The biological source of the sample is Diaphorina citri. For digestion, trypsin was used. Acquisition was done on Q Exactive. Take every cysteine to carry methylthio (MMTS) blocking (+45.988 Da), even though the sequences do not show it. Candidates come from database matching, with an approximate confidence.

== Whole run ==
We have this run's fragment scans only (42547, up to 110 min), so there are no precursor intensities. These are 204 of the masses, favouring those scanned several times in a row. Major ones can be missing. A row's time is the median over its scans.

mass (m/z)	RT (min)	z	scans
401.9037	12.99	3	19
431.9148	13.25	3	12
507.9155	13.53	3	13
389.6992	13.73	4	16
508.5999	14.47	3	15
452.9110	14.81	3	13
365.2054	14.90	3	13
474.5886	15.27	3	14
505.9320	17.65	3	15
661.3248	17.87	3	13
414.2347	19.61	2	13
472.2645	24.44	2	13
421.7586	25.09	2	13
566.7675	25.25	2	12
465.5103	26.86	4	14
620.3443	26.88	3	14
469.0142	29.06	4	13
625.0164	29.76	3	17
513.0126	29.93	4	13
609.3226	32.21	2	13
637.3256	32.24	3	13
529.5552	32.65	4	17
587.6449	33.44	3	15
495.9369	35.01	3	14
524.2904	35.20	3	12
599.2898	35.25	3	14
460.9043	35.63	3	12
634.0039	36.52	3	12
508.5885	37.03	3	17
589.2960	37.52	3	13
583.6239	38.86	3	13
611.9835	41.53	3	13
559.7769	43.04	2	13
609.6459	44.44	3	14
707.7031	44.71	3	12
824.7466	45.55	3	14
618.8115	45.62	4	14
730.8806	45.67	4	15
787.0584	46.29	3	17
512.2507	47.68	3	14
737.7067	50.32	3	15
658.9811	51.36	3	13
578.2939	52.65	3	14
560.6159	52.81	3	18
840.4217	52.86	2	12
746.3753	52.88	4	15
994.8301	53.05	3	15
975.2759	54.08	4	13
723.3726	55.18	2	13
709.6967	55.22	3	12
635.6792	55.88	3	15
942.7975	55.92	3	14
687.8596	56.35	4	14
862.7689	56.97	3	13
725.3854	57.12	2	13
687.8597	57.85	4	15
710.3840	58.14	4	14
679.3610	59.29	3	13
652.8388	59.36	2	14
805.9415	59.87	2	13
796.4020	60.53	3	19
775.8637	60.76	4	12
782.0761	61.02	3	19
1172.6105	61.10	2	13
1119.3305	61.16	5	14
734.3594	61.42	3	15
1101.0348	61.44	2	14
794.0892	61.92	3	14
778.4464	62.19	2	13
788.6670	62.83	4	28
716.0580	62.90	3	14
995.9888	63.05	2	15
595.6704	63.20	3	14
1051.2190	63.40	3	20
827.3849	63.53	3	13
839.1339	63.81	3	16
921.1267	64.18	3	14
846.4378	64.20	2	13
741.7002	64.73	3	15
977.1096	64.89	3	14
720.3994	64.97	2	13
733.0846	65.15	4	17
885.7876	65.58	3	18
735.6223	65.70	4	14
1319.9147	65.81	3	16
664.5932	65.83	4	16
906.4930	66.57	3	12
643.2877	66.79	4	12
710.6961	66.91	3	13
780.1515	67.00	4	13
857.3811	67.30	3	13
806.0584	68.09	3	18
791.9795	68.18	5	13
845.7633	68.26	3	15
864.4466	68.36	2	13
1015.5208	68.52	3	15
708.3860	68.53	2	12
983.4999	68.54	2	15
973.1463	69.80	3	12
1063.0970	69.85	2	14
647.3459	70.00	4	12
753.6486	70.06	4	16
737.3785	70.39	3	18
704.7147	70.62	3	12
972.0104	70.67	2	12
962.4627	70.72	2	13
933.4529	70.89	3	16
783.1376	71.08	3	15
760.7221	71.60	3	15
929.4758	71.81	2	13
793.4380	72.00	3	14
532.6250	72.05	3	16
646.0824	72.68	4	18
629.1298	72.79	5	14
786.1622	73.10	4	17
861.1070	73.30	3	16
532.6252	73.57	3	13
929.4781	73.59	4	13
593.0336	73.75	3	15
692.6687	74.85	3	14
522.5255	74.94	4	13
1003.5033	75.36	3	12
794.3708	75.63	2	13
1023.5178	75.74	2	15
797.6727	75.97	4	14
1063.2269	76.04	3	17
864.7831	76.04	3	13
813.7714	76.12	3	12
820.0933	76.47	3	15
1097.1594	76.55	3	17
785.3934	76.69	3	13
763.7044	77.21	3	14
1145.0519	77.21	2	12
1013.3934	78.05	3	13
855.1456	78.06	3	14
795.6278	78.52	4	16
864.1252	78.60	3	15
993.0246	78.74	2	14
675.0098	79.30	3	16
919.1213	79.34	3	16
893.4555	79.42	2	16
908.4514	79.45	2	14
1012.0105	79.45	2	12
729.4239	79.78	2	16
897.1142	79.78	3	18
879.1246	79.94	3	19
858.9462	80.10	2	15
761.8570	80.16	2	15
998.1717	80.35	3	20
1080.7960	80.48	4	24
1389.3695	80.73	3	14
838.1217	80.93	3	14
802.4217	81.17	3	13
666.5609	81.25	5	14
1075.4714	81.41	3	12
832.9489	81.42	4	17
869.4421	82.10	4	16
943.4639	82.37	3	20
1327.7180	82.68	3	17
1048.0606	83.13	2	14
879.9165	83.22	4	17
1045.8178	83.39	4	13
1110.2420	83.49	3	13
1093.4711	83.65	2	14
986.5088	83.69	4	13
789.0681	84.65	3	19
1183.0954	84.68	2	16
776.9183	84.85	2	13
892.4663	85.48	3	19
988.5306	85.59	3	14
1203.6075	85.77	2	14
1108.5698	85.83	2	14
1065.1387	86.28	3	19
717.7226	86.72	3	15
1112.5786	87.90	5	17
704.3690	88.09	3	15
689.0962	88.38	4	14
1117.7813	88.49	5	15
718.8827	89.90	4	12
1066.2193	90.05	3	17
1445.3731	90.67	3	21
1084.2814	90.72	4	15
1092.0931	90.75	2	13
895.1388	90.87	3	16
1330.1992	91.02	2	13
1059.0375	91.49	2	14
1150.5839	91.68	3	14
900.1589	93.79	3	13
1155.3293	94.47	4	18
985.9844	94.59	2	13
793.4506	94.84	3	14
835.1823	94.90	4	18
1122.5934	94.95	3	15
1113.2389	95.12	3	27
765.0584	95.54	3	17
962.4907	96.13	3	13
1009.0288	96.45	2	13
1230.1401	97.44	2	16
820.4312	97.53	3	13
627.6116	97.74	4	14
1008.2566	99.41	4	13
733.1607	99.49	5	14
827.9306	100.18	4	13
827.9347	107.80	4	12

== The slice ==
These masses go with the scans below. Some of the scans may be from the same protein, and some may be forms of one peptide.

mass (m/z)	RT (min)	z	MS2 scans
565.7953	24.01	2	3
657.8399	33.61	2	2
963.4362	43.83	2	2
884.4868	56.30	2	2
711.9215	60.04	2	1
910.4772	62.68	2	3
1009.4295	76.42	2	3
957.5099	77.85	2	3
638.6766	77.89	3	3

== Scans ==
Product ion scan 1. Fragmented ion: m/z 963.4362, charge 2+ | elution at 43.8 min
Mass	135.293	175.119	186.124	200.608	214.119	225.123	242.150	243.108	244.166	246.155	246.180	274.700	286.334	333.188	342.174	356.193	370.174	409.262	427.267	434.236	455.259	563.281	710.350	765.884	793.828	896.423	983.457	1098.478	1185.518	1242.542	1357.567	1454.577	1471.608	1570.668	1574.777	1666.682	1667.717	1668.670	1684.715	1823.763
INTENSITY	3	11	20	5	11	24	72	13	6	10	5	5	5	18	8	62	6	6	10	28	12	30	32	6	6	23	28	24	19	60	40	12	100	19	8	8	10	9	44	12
Peak labels: y1 = 175.119, int(NV-CO) = 186.124, int(NV) = 214.119, b2-NH3 = 225.123, b2 = 242.150, int(QN) = 243.108, y2 = 246.155, y3 = 333.188, b3 = 356.193, a4 = 427.267, y4 = 434.236, b4 = 455.259, y5 = 563.281, y6 = 710.350, y7 = 896.423, y8 = 983.457, y9 = 1098.478, y10 = 1185.518, y11 = 1242.542, y12 = 1357.567, y13-NH3 = 1454.577, y13 = 1471.608, y14 = 1570.668, y15 = 1684.715
Match: LQNVNDGSDSWFETSAR (confidence 0.50); alternatively IQNVNDGSDSWFETSAR (confidence 0.50)
The I/L forms fit the peaks equally well.
Protein: Uncharacterized protein LOC103514623 (LOC103514623, A0A3Q0J9F2)

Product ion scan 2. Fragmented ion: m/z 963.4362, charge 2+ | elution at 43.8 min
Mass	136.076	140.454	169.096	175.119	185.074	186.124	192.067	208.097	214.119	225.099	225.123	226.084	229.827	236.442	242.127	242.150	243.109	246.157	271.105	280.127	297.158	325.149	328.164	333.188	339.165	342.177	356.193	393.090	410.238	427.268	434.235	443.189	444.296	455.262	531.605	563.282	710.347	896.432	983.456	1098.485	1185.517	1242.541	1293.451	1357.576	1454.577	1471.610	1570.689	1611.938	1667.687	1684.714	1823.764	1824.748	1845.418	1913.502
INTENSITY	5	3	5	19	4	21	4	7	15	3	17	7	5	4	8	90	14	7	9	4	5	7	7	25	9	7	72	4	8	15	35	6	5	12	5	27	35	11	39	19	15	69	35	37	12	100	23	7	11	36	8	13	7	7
Peak labels: y1 = 175.119, int(NV-CO) = 186.124, int(NV) = 214.119, b2-NH3 = 225.123, b2 = 242.150, int(QN) = 243.109, y2 = 246.157, int(NVN) = 328.164, y3 = 333.188, b3-NH3 = 339.165, int(QNV) = 342.177, b3 = 356.193, a4 = 427.268, y4 = 434.235, int(NVND) = 443.189, b4 = 455.262, y5 = 563.282, y6 = 710.347, y7 = 896.432, y8 = 983.456, y9 = 1098.485, y10 = 1185.517, y11 = 1242.541, y12 = 1357.576, y13-NH3 = 1454.577, y13 = 1471.610, y14 = 1570.689, y15-NH3 = 1667.687, y15 = 1684.714
Match: LQNVNDGSDSWFETSAR (confidence 0.50); alternatively IQNVNDGSDSWFETSAR (confidence 0.50)
The I/L forms fit the peaks equally well.
Protein: Uncharacterized protein LOC103514623 (LOC103514623, A0A3Q0J9F2)

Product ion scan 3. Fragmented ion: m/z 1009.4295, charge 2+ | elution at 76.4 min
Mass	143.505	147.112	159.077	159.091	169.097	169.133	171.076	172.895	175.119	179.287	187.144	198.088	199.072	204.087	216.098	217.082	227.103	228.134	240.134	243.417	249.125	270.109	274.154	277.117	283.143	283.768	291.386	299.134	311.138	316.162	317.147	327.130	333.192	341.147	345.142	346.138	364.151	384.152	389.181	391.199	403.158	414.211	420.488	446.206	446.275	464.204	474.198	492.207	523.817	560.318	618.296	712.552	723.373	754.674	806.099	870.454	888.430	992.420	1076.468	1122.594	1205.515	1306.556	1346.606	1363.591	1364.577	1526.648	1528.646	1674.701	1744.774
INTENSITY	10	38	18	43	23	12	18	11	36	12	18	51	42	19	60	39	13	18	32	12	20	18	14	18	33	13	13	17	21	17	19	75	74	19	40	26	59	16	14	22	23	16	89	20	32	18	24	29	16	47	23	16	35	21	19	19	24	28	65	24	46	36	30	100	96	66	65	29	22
Peak labels: y1 = 147.112, int(AS) = 159.077, imm(W) = 159.091, b3-H2O = 198.088, int(SE-H2O) = 199.072, b3 = 216.098, int(SE) = 217.082, int(NL) = 228.134, int(EF-CO) = 249.125, int(EF) = 277.117, int(FY-CO) = 283.143, int(FY) = 311.138, y2-NH3 = 316.162, a4 = 317.147, b4-H2O = 327.130, y2 = 333.192, b4 = 345.142, int(SEF-H2O) = 346.138, int(SEF) = 364.151, int(YNL) = 391.199, int(NLW) = 414.211, y3 = 446.275, b5-H2O = 474.198, b5 = 492.207, y4 = 560.318, y5 = 723.373, y6 = 870.454, y8 = 1076.468, y9 = 1205.515, y10 = 1306.556, y11 = 1363.591, y12 = 1526.648
Match: GASEFYGTEGCFYNLWK (confidence 0.99)
Protein: Uncharacterized protein LOC103514623 (LOC103514623, A0A3Q0J9F2)

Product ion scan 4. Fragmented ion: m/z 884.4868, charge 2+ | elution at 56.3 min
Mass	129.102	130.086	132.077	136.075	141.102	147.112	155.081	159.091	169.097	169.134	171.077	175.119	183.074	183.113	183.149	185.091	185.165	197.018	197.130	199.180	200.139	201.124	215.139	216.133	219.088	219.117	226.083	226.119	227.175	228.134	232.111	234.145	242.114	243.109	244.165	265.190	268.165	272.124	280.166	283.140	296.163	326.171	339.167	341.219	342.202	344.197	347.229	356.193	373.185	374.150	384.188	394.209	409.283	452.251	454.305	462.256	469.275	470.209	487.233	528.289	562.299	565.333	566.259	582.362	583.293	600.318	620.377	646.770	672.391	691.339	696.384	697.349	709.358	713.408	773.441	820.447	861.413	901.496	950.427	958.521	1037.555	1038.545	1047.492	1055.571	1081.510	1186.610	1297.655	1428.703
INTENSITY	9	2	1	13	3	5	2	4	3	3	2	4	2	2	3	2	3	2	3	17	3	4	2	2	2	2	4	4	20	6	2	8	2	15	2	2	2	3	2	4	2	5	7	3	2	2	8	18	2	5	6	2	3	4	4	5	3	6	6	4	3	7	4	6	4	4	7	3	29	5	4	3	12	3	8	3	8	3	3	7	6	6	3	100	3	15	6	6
Peak labels: y1-H2O = 129.102, y1-NH3 = 130.086, y1 = 147.112, int(PG) = 155.081, int(LS-H2O) = 183.113, a2 = 199.180, int(LN-CO) = 200.139, int(LS) = 201.124, y2-H2O = 216.133, b2 = 227.175, int(LN) = 228.134, y2 = 234.145, int(NQ) = 243.109, int(PGQ) = 283.140, int(PID) = 326.171, int(LLN) = 341.219, int(IDL) = 342.202, y3 = 347.229, int(LNQ) = 356.193, int(NQM) = 374.150, int(PGQT) = 384.188, b4 = 454.305, y4 = 462.256, int(LLNQ) = 469.275, int(LNQM) = 487.233, y10++ = 528.289, b5-NH3 = 565.333, b5 = 582.362, y6 = 672.391, b6 = 713.408, y7 = 773.441, y8 = 901.496, y9 = 958.521, y10-H2O = 1037.555, y10-NH3 = 1038.545, y10 = 1055.571, y11 = 1186.610, y12-NH3 = 1297.655, y13 = 1428.703
Match: LLLNQMPGQTPIDLSK (confidence 0.99)
Protein: Uncharacterized protein LOC103514623 (LOC103514623, A0A3Q0J9F2)

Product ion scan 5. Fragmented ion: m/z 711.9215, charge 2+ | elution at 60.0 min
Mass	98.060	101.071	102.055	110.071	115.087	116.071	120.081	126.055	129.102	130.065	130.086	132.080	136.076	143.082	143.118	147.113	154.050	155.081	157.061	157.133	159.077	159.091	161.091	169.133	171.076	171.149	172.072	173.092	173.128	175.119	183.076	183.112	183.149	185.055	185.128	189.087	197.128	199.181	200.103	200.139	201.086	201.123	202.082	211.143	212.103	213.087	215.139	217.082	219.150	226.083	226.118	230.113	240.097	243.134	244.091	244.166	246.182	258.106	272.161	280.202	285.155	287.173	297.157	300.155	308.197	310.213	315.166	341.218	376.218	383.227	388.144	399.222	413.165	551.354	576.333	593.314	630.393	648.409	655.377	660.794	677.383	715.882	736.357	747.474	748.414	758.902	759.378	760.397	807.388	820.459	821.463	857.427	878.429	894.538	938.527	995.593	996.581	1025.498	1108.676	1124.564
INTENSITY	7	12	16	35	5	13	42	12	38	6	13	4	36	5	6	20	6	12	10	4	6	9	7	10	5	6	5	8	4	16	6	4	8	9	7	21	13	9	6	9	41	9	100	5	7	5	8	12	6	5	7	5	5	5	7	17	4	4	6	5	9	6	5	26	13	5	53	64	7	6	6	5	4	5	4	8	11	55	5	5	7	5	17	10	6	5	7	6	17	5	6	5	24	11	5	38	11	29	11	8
Peak labels: imm(F) = 120.081, y1-H2O = 129.102, y1-NH3 = 130.086, y1 = 147.113, b2-NH3 = 185.055, b2 = 202.082, y2 = 244.166, a3 = 287.173, b3-H2O = 297.157, int(PPL) = 308.197, b3 = 315.166, y3 = 341.218, y5 = 551.354, y6 = 648.409, y7 = 747.474, y8 = 894.538, y9 = 995.593, y10 = 1108.676
Match: SNLITFVPPLPPK (confidence 0.99)
Protein: Uncharacterized protein LOC103514623 (LOC103514623, A0A3Q0J9F2)

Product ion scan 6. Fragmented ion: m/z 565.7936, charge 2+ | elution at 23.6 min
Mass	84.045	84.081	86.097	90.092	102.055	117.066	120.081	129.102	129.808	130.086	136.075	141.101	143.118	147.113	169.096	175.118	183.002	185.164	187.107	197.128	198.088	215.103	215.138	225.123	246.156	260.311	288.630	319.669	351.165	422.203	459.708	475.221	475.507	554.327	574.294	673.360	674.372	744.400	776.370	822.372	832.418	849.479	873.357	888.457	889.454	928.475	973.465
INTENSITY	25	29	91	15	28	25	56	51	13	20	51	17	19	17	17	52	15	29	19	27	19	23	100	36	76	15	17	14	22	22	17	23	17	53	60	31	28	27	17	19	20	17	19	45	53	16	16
Peak labels: imm(E-H2O) = 84.045, imm(L/I) = 86.097, a1 = 102.055, y1 = 175.118, a2 = 215.138, b2-H2O = 225.123, y2 = 246.156, y4 = 475.221, y5 = 574.294, y6 = 673.360, y7 = 744.400, y9 = 888.457
Match: ELGSAVVNDAR (confidence 0.99)
Protein: Uncharacterized protein LOC103514623 (LOC103514623, A0A3Q0J9F2)

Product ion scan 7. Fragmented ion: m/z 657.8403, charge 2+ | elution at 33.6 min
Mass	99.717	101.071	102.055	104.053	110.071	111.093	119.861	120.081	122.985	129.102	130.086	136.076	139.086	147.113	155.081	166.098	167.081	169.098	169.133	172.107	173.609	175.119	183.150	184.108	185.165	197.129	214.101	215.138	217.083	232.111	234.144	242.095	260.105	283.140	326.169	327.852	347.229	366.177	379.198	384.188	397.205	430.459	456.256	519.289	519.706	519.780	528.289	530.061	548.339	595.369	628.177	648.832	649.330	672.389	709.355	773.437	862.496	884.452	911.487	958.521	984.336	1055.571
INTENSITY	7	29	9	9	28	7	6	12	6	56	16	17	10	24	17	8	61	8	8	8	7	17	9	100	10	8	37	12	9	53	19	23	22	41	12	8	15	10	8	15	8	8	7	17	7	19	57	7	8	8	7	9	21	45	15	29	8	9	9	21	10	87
Against scan 4, this peptide measures about 453.29 Da lighter. Shared peaks include scan 4's y1, y2, y3, y6, y7, y9, y10 and y10++.
Peak labels: a1 = 101.071, imm(M) = 104.053, y1-H2O = 129.102, y1-NH3 = 130.086, y1 = 147.113, int(PG) = 155.081, a2 = 232.111, y2 = 234.144, b2-H2O = 242.095, b2 = 260.105, int(PGQ) = 283.140, int(PID) = 326.169, y3 = 347.229, int(PGQT) = 384.188, y10-H2O++ = 519.289, y10-NH3++ = 519.780, y10++ = 528.289, precursor-H2O++ = 648.832, precursor-NH3++ = 649.330, y6 = 672.389, y7 = 773.437, y9 = 958.521, y10 = 1055.571
Match: QMPGQTPIDLSK (confidence 0.99)
Protein: Uncharacterized protein LOC103514623 (LOC103514623, A0A3Q0J9F2)

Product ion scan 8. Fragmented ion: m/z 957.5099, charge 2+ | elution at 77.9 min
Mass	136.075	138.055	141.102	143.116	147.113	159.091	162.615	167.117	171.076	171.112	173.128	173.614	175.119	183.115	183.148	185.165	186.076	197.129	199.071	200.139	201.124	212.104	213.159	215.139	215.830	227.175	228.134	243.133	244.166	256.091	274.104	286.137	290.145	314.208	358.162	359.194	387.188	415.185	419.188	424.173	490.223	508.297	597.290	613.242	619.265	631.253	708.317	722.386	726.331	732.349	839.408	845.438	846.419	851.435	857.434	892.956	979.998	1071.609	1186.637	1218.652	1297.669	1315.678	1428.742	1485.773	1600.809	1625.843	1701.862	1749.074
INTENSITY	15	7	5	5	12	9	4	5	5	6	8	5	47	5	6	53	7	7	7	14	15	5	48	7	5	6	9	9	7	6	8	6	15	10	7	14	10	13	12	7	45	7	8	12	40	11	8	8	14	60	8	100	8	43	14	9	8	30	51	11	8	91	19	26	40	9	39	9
Peak labels: int(GI-CO) = 143.116, int(GI) = 171.112, int(VT-CO) = 173.128, y1 = 175.119, a2 = 185.165, int(VT) = 201.124, b2 = 213.159, int(IE-CO) = 215.139, int(LI) = 227.175, int(IE) = 243.133, int(TN(+0.98)G-H2O) = 256.091, int(TN(+0.98)G) = 274.104, int(N(+0.98)GI) = 286.137, y2 = 290.145, b3 = 314.208, int(IED) = 358.162, int(TN(+0.98)GI) = 387.188, int(N(+0.98)GIE) = 415.185, y3 = 419.188, y4 = 490.223, y5 = 619.265, y6 = 732.349, y7 = 845.438, y15++ = 851.435, y9 = 1071.609, y10 = 1186.637, y11-H2O = 1297.669, y11 = 1315.678, y12 = 1428.742, y13 = 1485.773, y14 = 1600.809, y15 = 1701.862
Match: LVTN(+0.98)GIEDLIILEAEDR (confidence 0.90)
Protein: Uncharacterized protein LOC103514623 (LOC103514623, A0A3Q0J9F2)

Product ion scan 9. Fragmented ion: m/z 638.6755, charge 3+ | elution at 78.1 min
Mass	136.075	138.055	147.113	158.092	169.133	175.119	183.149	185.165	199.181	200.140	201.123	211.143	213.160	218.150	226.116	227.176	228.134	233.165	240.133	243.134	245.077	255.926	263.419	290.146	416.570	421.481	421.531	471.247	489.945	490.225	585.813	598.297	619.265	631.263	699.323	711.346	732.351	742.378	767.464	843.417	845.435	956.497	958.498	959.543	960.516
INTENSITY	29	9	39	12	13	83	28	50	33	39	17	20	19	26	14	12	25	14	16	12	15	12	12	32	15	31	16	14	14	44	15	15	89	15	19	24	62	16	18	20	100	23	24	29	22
The same neutral mass as scan 8, in a different charge state and at about the same time. Shared peaks include scan 8's b2, y1, y2, y4, y5, y6 and y7.
Peak labels: y1-NH3 = 158.092, y1 = 175.119, a2 = 185.165, int(LI-CO) = 199.181, int(VT) = 201.123, b2 = 213.160, int(LI) = 227.176, int(IE) = 243.134, int(ED) = 245.077, y2 = 290.146, y8-NH3++ = 471.247, y4 = 490.225, y5 = 619.265, y6 = 732.351, b8 = 843.417, y7 = 845.435, b9 = 956.497
Match: LVTN(+0.98)GIEDLIILEAEDR (confidence 0.90)
Protein: Uncharacterized protein LOC103514623 (LOC103514623, A0A3Q0J9F2)

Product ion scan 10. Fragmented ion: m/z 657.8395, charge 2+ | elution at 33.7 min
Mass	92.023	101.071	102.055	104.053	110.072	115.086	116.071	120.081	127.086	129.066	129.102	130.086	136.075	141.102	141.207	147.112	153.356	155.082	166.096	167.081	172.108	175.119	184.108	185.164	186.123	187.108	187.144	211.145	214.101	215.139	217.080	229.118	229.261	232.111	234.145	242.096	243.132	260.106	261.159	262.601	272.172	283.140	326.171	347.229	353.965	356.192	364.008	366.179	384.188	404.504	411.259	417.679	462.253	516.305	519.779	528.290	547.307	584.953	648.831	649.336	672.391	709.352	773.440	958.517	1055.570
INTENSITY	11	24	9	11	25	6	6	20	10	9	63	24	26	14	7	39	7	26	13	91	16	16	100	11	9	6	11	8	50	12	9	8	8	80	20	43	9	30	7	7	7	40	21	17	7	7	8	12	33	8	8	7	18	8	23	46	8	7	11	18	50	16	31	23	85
The same precursor as scan 7 and at about the same time. Recurring here: scan 7's y1, y2, y3, y6, y7, y9, y10 and y10++.
Peak labels: a1 = 101.071, imm(M) = 104.053, int(PG-CO) = 127.086, y1-H2O = 129.102, y1-NH3 = 130.086, y1 = 147.112, int(PG) = 155.082, int(PI) = 211.145, int(ID) = 229.118, a2 = 232.111, y2 = 234.145, b2-H2O = 242.096, b2 = 260.106, int(PGQ) = 283.140, int(PID) = 326.171, y3 = 347.229, int(PGQT) = 384.188, y4 = 462.253, y10-NH3++ = 519.779, y10++ = 528.290, precursor-H2O++ = 648.831, y6 = 672.391, y7 = 773.440, y9 = 958.517, y10 = 1055.570
Match: QMPGQTPIDLSK (confidence 0.99)
Protein: Uncharacterized protein LOC103514623 (LOC103514623, A0A3Q0J9F2)

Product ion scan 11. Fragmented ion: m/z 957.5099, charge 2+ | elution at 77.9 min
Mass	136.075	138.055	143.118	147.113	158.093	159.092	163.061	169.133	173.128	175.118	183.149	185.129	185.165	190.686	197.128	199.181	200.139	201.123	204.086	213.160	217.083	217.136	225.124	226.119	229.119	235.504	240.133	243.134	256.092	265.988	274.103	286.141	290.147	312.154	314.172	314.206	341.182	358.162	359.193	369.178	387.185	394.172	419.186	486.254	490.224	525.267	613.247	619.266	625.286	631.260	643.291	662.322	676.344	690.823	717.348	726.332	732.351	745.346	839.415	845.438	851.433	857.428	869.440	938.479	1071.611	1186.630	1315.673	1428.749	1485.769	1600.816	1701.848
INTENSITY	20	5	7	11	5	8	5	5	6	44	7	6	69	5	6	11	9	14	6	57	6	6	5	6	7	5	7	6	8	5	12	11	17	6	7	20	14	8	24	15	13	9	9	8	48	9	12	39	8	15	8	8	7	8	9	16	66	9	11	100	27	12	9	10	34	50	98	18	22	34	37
Same precursor as scan 8 and at about the same time. Recurring here: scan 8's y9, y10, y11, y12, y13, y14, y15 and y15++.
Peak labels: y1-NH3 = 158.093, int(VT-CO) = 173.128, y1 = 175.118, a2 = 185.165, int(VT) = 201.123, b2 = 213.160, int(TN(+0.98)) = 217.083, int(IE-H2O) = 225.124, int(DL) = 229.119, int(IE) = 243.134, int(TN(+0.98)G-H2O) = 256.092, int(TN(+0.98)G) = 274.103, int(N(+0.98)GI) = 286.141, y2 = 290.147, int(LEA) = 314.172, b3 = 314.206, int(IED) = 358.162, int(TN(+0.98)GI) = 387.185, y3 = 419.186, b5 = 486.254, y4 = 490.224, y5 = 619.266, y6 = 732.351, y7 = 845.438, y15++ = 851.433, b9-H2O = 938.479, y9 = 1071.611, y10 = 1186.630, y11 = 1315.673, y12 = 1428.749, y13 = 1485.769, y14 = 1600.816, y15 = 1701.848
Match: LVTN(+0.98)GIEDLIILEAEDR (confidence 0.99)
Protein: Uncharacterized protein LOC103514623 (LOC103514623, A0A3Q0J9F2)

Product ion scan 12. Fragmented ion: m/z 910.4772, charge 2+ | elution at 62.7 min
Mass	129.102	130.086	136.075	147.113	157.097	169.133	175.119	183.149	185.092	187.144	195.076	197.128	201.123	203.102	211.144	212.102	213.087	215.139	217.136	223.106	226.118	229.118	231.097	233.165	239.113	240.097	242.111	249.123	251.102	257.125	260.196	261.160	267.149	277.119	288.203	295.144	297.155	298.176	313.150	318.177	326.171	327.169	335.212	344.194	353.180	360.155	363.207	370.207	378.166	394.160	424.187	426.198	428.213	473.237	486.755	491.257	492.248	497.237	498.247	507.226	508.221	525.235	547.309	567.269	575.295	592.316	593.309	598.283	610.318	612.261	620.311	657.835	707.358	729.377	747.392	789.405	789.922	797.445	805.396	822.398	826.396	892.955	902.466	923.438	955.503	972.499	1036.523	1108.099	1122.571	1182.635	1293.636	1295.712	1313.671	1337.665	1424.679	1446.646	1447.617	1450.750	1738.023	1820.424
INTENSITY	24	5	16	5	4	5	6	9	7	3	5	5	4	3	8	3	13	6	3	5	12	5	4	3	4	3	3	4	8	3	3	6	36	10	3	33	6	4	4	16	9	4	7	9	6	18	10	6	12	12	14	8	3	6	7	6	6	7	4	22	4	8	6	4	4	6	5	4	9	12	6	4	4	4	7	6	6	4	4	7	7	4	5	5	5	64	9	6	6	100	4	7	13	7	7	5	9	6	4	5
Peak labels: y1-H2O = 129.102, y1-NH3 = 130.086, y1 = 147.113, y2 = 260.196, a2 = 267.149, b2 = 295.144, int(PQA) = 297.155, int(FET-H2O) = 360.155, int(FET) = 378.166, b3 = 424.187, int(PQAE) = 426.198, y9++ = 486.755, a4 = 497.237, b4-H2O = 507.226, b4 = 525.235, y5 = 547.309, int(PQAEAD) = 612.261, b5-H2O = 620.311, y7-H2O = 729.377, y7 = 747.392, y9 = 972.499, y11 = 1182.635, y12 = 1295.712
Match: FFETLPIPQAEADTLK (confidence 0.99)
Protein: Uncharacterized protein LOC103514623 (LOC103514623, A0A3Q0J9F2)

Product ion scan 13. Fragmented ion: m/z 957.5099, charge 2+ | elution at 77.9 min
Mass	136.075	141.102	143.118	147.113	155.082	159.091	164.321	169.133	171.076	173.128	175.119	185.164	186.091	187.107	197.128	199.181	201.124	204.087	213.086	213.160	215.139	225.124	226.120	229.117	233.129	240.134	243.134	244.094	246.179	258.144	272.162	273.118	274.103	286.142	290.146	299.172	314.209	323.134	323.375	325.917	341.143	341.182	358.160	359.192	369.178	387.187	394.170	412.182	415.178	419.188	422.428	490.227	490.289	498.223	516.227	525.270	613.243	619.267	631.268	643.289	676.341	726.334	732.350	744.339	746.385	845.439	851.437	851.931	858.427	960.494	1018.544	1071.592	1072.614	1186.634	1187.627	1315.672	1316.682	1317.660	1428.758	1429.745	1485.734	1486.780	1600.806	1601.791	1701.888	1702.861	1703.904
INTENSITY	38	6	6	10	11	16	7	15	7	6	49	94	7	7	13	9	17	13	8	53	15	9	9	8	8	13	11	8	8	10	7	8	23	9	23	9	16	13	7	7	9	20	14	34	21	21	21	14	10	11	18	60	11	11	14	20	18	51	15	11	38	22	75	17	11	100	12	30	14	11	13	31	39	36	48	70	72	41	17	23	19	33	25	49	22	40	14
The same precursor as scan 8 and at about the same time. Recurring here: scan 8's y6, y7, y9, y10, y11, y12, y14 and y15++.
Peak labels: y1 = 175.119, a2 = 185.164, b2 = 213.160, y2-NH3 = 273.118, int(TN(+0.98)G) = 274.103, int(N(+0.98)GI) = 286.142, y2 = 290.146, b3 = 314.209, int(IED) = 358.160, int(TN(+0.98)GI) = 387.187, y3 = 419.188, y4 = 490.227, y5 = 619.267, y6 = 732.350, y7 = 845.439, y15++ = 851.437, y9 = 1071.592, y10 = 1186.634, y10 M+1 = 1187.627, y11 = 1315.672, y11 M+1 = 1316.682, y12 = 1428.758, y14 = 1600.806
Match: LVTN(+0.98)GIEDLIILEAEDR (confidence 0.90)
Protein: Uncharacterized protein LOC103514623 (LOC103514623, A0A3Q0J9F2)

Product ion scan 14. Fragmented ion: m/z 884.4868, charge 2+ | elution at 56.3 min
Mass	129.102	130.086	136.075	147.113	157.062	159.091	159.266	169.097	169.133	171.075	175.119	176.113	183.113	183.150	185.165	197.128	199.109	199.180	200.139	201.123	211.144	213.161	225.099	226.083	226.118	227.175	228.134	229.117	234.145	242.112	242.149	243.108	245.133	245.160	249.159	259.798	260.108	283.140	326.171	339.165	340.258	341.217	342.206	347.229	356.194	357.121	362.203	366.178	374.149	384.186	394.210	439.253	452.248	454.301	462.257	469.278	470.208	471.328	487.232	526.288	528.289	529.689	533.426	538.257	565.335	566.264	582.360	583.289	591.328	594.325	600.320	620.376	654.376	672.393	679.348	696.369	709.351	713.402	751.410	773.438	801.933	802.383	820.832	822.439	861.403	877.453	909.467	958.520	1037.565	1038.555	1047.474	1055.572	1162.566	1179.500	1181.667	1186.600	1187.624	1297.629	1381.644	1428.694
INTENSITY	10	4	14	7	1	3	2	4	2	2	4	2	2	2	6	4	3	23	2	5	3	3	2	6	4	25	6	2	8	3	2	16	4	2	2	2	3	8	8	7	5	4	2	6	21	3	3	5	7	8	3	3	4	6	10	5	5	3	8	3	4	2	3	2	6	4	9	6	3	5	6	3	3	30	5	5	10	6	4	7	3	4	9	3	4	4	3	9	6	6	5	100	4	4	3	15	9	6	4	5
The same precursor as scan 4 and at about the same time. Recurring here: that scan's y2, y3, y4, y6, y7, y9, y10 and y10++.
Peak labels: y1-H2O = 129.102, y1-NH3 = 130.086, y1 = 147.113, int(LS-H2O) = 183.113, int(PI-CO) = 183.150, int(TP) = 199.109, a2 = 199.180, int(LN-CO) = 200.139, int(LS) = 201.123, int(PI) = 211.144, b2 = 227.175, int(LN) = 228.134, int(ID) = 229.117, y2 = 234.145, int(NQ) = 243.108, int(QM) = 260.108, int(PGQ) = 283.140, int(PID) = 326.171, b3 = 340.258, int(LLN) = 341.217, y3 = 347.229, int(LNQ) = 356.194, int(NQM) = 374.149, int(PGQT) = 384.186, int(PIDL) = 439.253, b4 = 454.301, y4 = 462.257, int(LLNQ) = 469.278, int(LNQM) = 487.232, int(PIDLS) = 526.288, y10++ = 528.289, b5-NH3 = 565.335, b5 = 582.360, int(PGQTPI) = 594.325, y6-H2O = 654.376, y6 = 672.393, b6-NH3 = 696.369, b6 = 713.402, y7 = 773.438, y9 = 958.520, y10-H2O = 1037.565, y10 = 1055.572
Match: LLLNQMPGQTPIDLSK (confidence 0.99)
Protein: Uncharacterized protein LOC103514623 (LOC103514623, A0A3Q0J9F2)

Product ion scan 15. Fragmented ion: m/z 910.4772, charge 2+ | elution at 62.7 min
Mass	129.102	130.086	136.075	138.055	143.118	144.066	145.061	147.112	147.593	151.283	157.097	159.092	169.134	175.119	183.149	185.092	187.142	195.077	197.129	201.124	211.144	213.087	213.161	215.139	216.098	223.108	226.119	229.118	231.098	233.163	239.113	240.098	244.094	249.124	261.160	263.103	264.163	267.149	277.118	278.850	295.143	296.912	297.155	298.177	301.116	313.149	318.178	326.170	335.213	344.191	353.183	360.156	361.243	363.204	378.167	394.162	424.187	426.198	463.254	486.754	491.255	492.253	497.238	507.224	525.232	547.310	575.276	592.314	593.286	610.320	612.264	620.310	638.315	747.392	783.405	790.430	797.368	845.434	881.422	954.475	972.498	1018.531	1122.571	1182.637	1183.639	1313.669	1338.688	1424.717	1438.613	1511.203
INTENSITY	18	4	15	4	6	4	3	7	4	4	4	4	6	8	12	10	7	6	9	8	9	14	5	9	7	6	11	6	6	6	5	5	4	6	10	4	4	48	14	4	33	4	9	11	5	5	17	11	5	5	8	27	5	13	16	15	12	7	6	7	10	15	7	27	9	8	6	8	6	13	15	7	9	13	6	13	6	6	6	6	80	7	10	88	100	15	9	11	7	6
Same precursor as scan 12 and at about the same time. The peaks in common include that scan's b3, b4, y1, y5, y7, y9, y9++ and y11.
Peak labels: y1-H2O = 129.102, y1-NH3 = 130.086, y1 = 147.112, a2 = 267.149, b2 = 295.143, int(PQA) = 297.155, int(FET-H2O) = 360.156, y3 = 361.243, int(FET) = 378.167, b3 = 424.187, int(PQAE) = 426.198, y9++ = 486.754, a4 = 497.238, b4-H2O = 507.224, b4 = 525.232, y5 = 547.310, a5 = 610.320, int(PQAEAD) = 612.264, b5-H2O = 620.310, b5 = 638.315, y7 = 747.392, y9-H2O = 954.475, y9 = 972.498, y11 = 1182.637, y11 M+1 = 1183.639
Match: FFETLPIPQAEADTLK (confidence 0.99)
Protein: Uncharacterized protein LOC103514623 (LOC103514623, A0A3Q0J9F2)

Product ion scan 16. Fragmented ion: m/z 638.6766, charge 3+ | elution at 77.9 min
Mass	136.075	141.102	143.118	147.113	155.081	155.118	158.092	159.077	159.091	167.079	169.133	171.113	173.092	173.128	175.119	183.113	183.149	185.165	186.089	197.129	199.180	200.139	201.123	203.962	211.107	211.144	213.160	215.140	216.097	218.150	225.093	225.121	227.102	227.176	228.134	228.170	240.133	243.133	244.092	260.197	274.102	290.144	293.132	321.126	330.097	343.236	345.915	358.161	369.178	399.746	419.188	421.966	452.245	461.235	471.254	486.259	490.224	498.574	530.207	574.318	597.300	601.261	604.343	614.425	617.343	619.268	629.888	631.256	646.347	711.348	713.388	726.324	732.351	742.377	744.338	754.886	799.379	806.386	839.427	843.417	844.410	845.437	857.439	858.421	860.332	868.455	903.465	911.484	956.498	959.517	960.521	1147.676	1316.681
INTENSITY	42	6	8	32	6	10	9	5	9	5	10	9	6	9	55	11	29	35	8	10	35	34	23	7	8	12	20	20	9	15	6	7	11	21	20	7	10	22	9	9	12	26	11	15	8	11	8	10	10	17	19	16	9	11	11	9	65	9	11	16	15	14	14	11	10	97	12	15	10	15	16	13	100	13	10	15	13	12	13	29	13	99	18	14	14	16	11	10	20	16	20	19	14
Same neutral mass as scan 8, at another charge and at about the same time. Shared peaks include scan 8's b2, y1, y2, y3, y4, y5, y6 and y7.
Peak labels: y1-NH3 = 158.092, y1 = 175.119, a2 = 185.165, b2 = 213.160, int(TN(+0.98)G) = 274.102, y2 = 290.144, y6-NH3++ = 358.161, y3 = 419.188, y8-NH3++ = 471.254, b5 = 486.259, y4 = 490.224, y5-H2O = 601.261, y5 = 619.268, b7-NH3 = 711.348, y6 = 732.351, b8 = 843.417, y7 = 845.437, b9 = 956.498
Match: LVTN(+0.98)GIEDLIILEAEDR (confidence 0.95)
Protein: Uncharacterized protein LOC103514623 (LOC103514623, A0A3Q0J9F2)

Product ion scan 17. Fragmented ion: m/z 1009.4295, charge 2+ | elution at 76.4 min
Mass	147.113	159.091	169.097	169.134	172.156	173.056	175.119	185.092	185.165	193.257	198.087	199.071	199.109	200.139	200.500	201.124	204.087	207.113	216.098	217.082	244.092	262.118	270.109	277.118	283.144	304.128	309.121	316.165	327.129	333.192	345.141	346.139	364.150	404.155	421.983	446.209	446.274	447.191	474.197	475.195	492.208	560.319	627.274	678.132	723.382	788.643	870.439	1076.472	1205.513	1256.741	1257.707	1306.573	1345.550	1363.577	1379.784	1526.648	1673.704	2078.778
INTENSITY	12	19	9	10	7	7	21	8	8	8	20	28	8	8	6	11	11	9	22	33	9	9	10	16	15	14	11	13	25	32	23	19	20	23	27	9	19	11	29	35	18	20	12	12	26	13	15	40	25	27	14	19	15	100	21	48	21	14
Same precursor as scan 3 and at about the same time. Recurring here: that scan's y4, y5, y6, y8, y9, y10, y11 and y12.
Peak labels: y1 = 147.113, imm(W) = 159.091, b3-H2O = 198.087, int(SE-H2O) = 199.071, b3 = 216.098, int(SE) = 217.082, int(EF) = 277.118, y2-NH3 = 316.165, b4-H2O = 327.129, y2 = 333.192, b4 = 345.141, int(SEF-H2O) = 346.139, int(SEF) = 364.150, y3 = 446.274, b5-H2O = 474.197, b5 = 492.208, y4 = 560.319, y5 = 723.382, y6 = 870.439, y8 = 1076.472, y9 = 1205.513, y10 = 1306.573, y11-H2O = 1345.550, y11 = 1363.577, y12 = 1526.648, y13 = 1673.704
Match: GASEFYGTEGCFYNLWK (confidence 0.99)
Protein: Uncharacterized protein LOC103514623 (LOC103514623, A0A3Q0J9F2)

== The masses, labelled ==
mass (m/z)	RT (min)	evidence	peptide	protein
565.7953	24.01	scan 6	ELGSAVVNDAR	Uncharacterized protein LOC103514623 (A0A3Q0J9F2)
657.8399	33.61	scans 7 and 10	QMPGQTPIDLSK	Uncharacterized protein LOC103514623 (A0A3Q0J9F2)
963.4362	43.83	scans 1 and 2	LQNVNDGSDSWFETSAR (I or L uncertain)	Uncharacterized protein LOC103514623 (A0A3Q0J9F2)
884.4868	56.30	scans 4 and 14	LLLNQMPGQTPIDLSK	Uncharacterized protein LOC103514623 (A0A3Q0J9F2)
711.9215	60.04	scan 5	SNLITFVPPLPPK	Uncharacterized protein LOC103514623 (A0A3Q0J9F2)
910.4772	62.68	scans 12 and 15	FFETLPIPQAEADTLK	Uncharacterized protein LOC103514623 (A0A3Q0J9F2)
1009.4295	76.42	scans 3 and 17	GASEFYGTEGCFYNLWK	Uncharacterized protein LOC103514623 (A0A3Q0J9F2)
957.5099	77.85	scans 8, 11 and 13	LVTN(+0.98)GIEDLIILEAEDR	Uncharacterized protein LOC103514623 (A0A3Q0J9F2)
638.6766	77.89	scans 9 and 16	LVTN(+0.98)GIEDLIILEAEDR	Uncharacterized protein LOC103514623 (A0A3Q0J9F2)

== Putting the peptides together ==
- Scans 1, 2, 3, 4, 5, 6, 7, 8, 9, 10, 11, 12, 13, 14, 15, 16 and 17: 8 peptides of Uncharacterized protein LOC103514623 (LOC103514623, A0A3Q0J9F2). These scans cover residues 27-43, 169-202, 212-227, 272-284, 771-786 and 871-881 of its 1066 residues.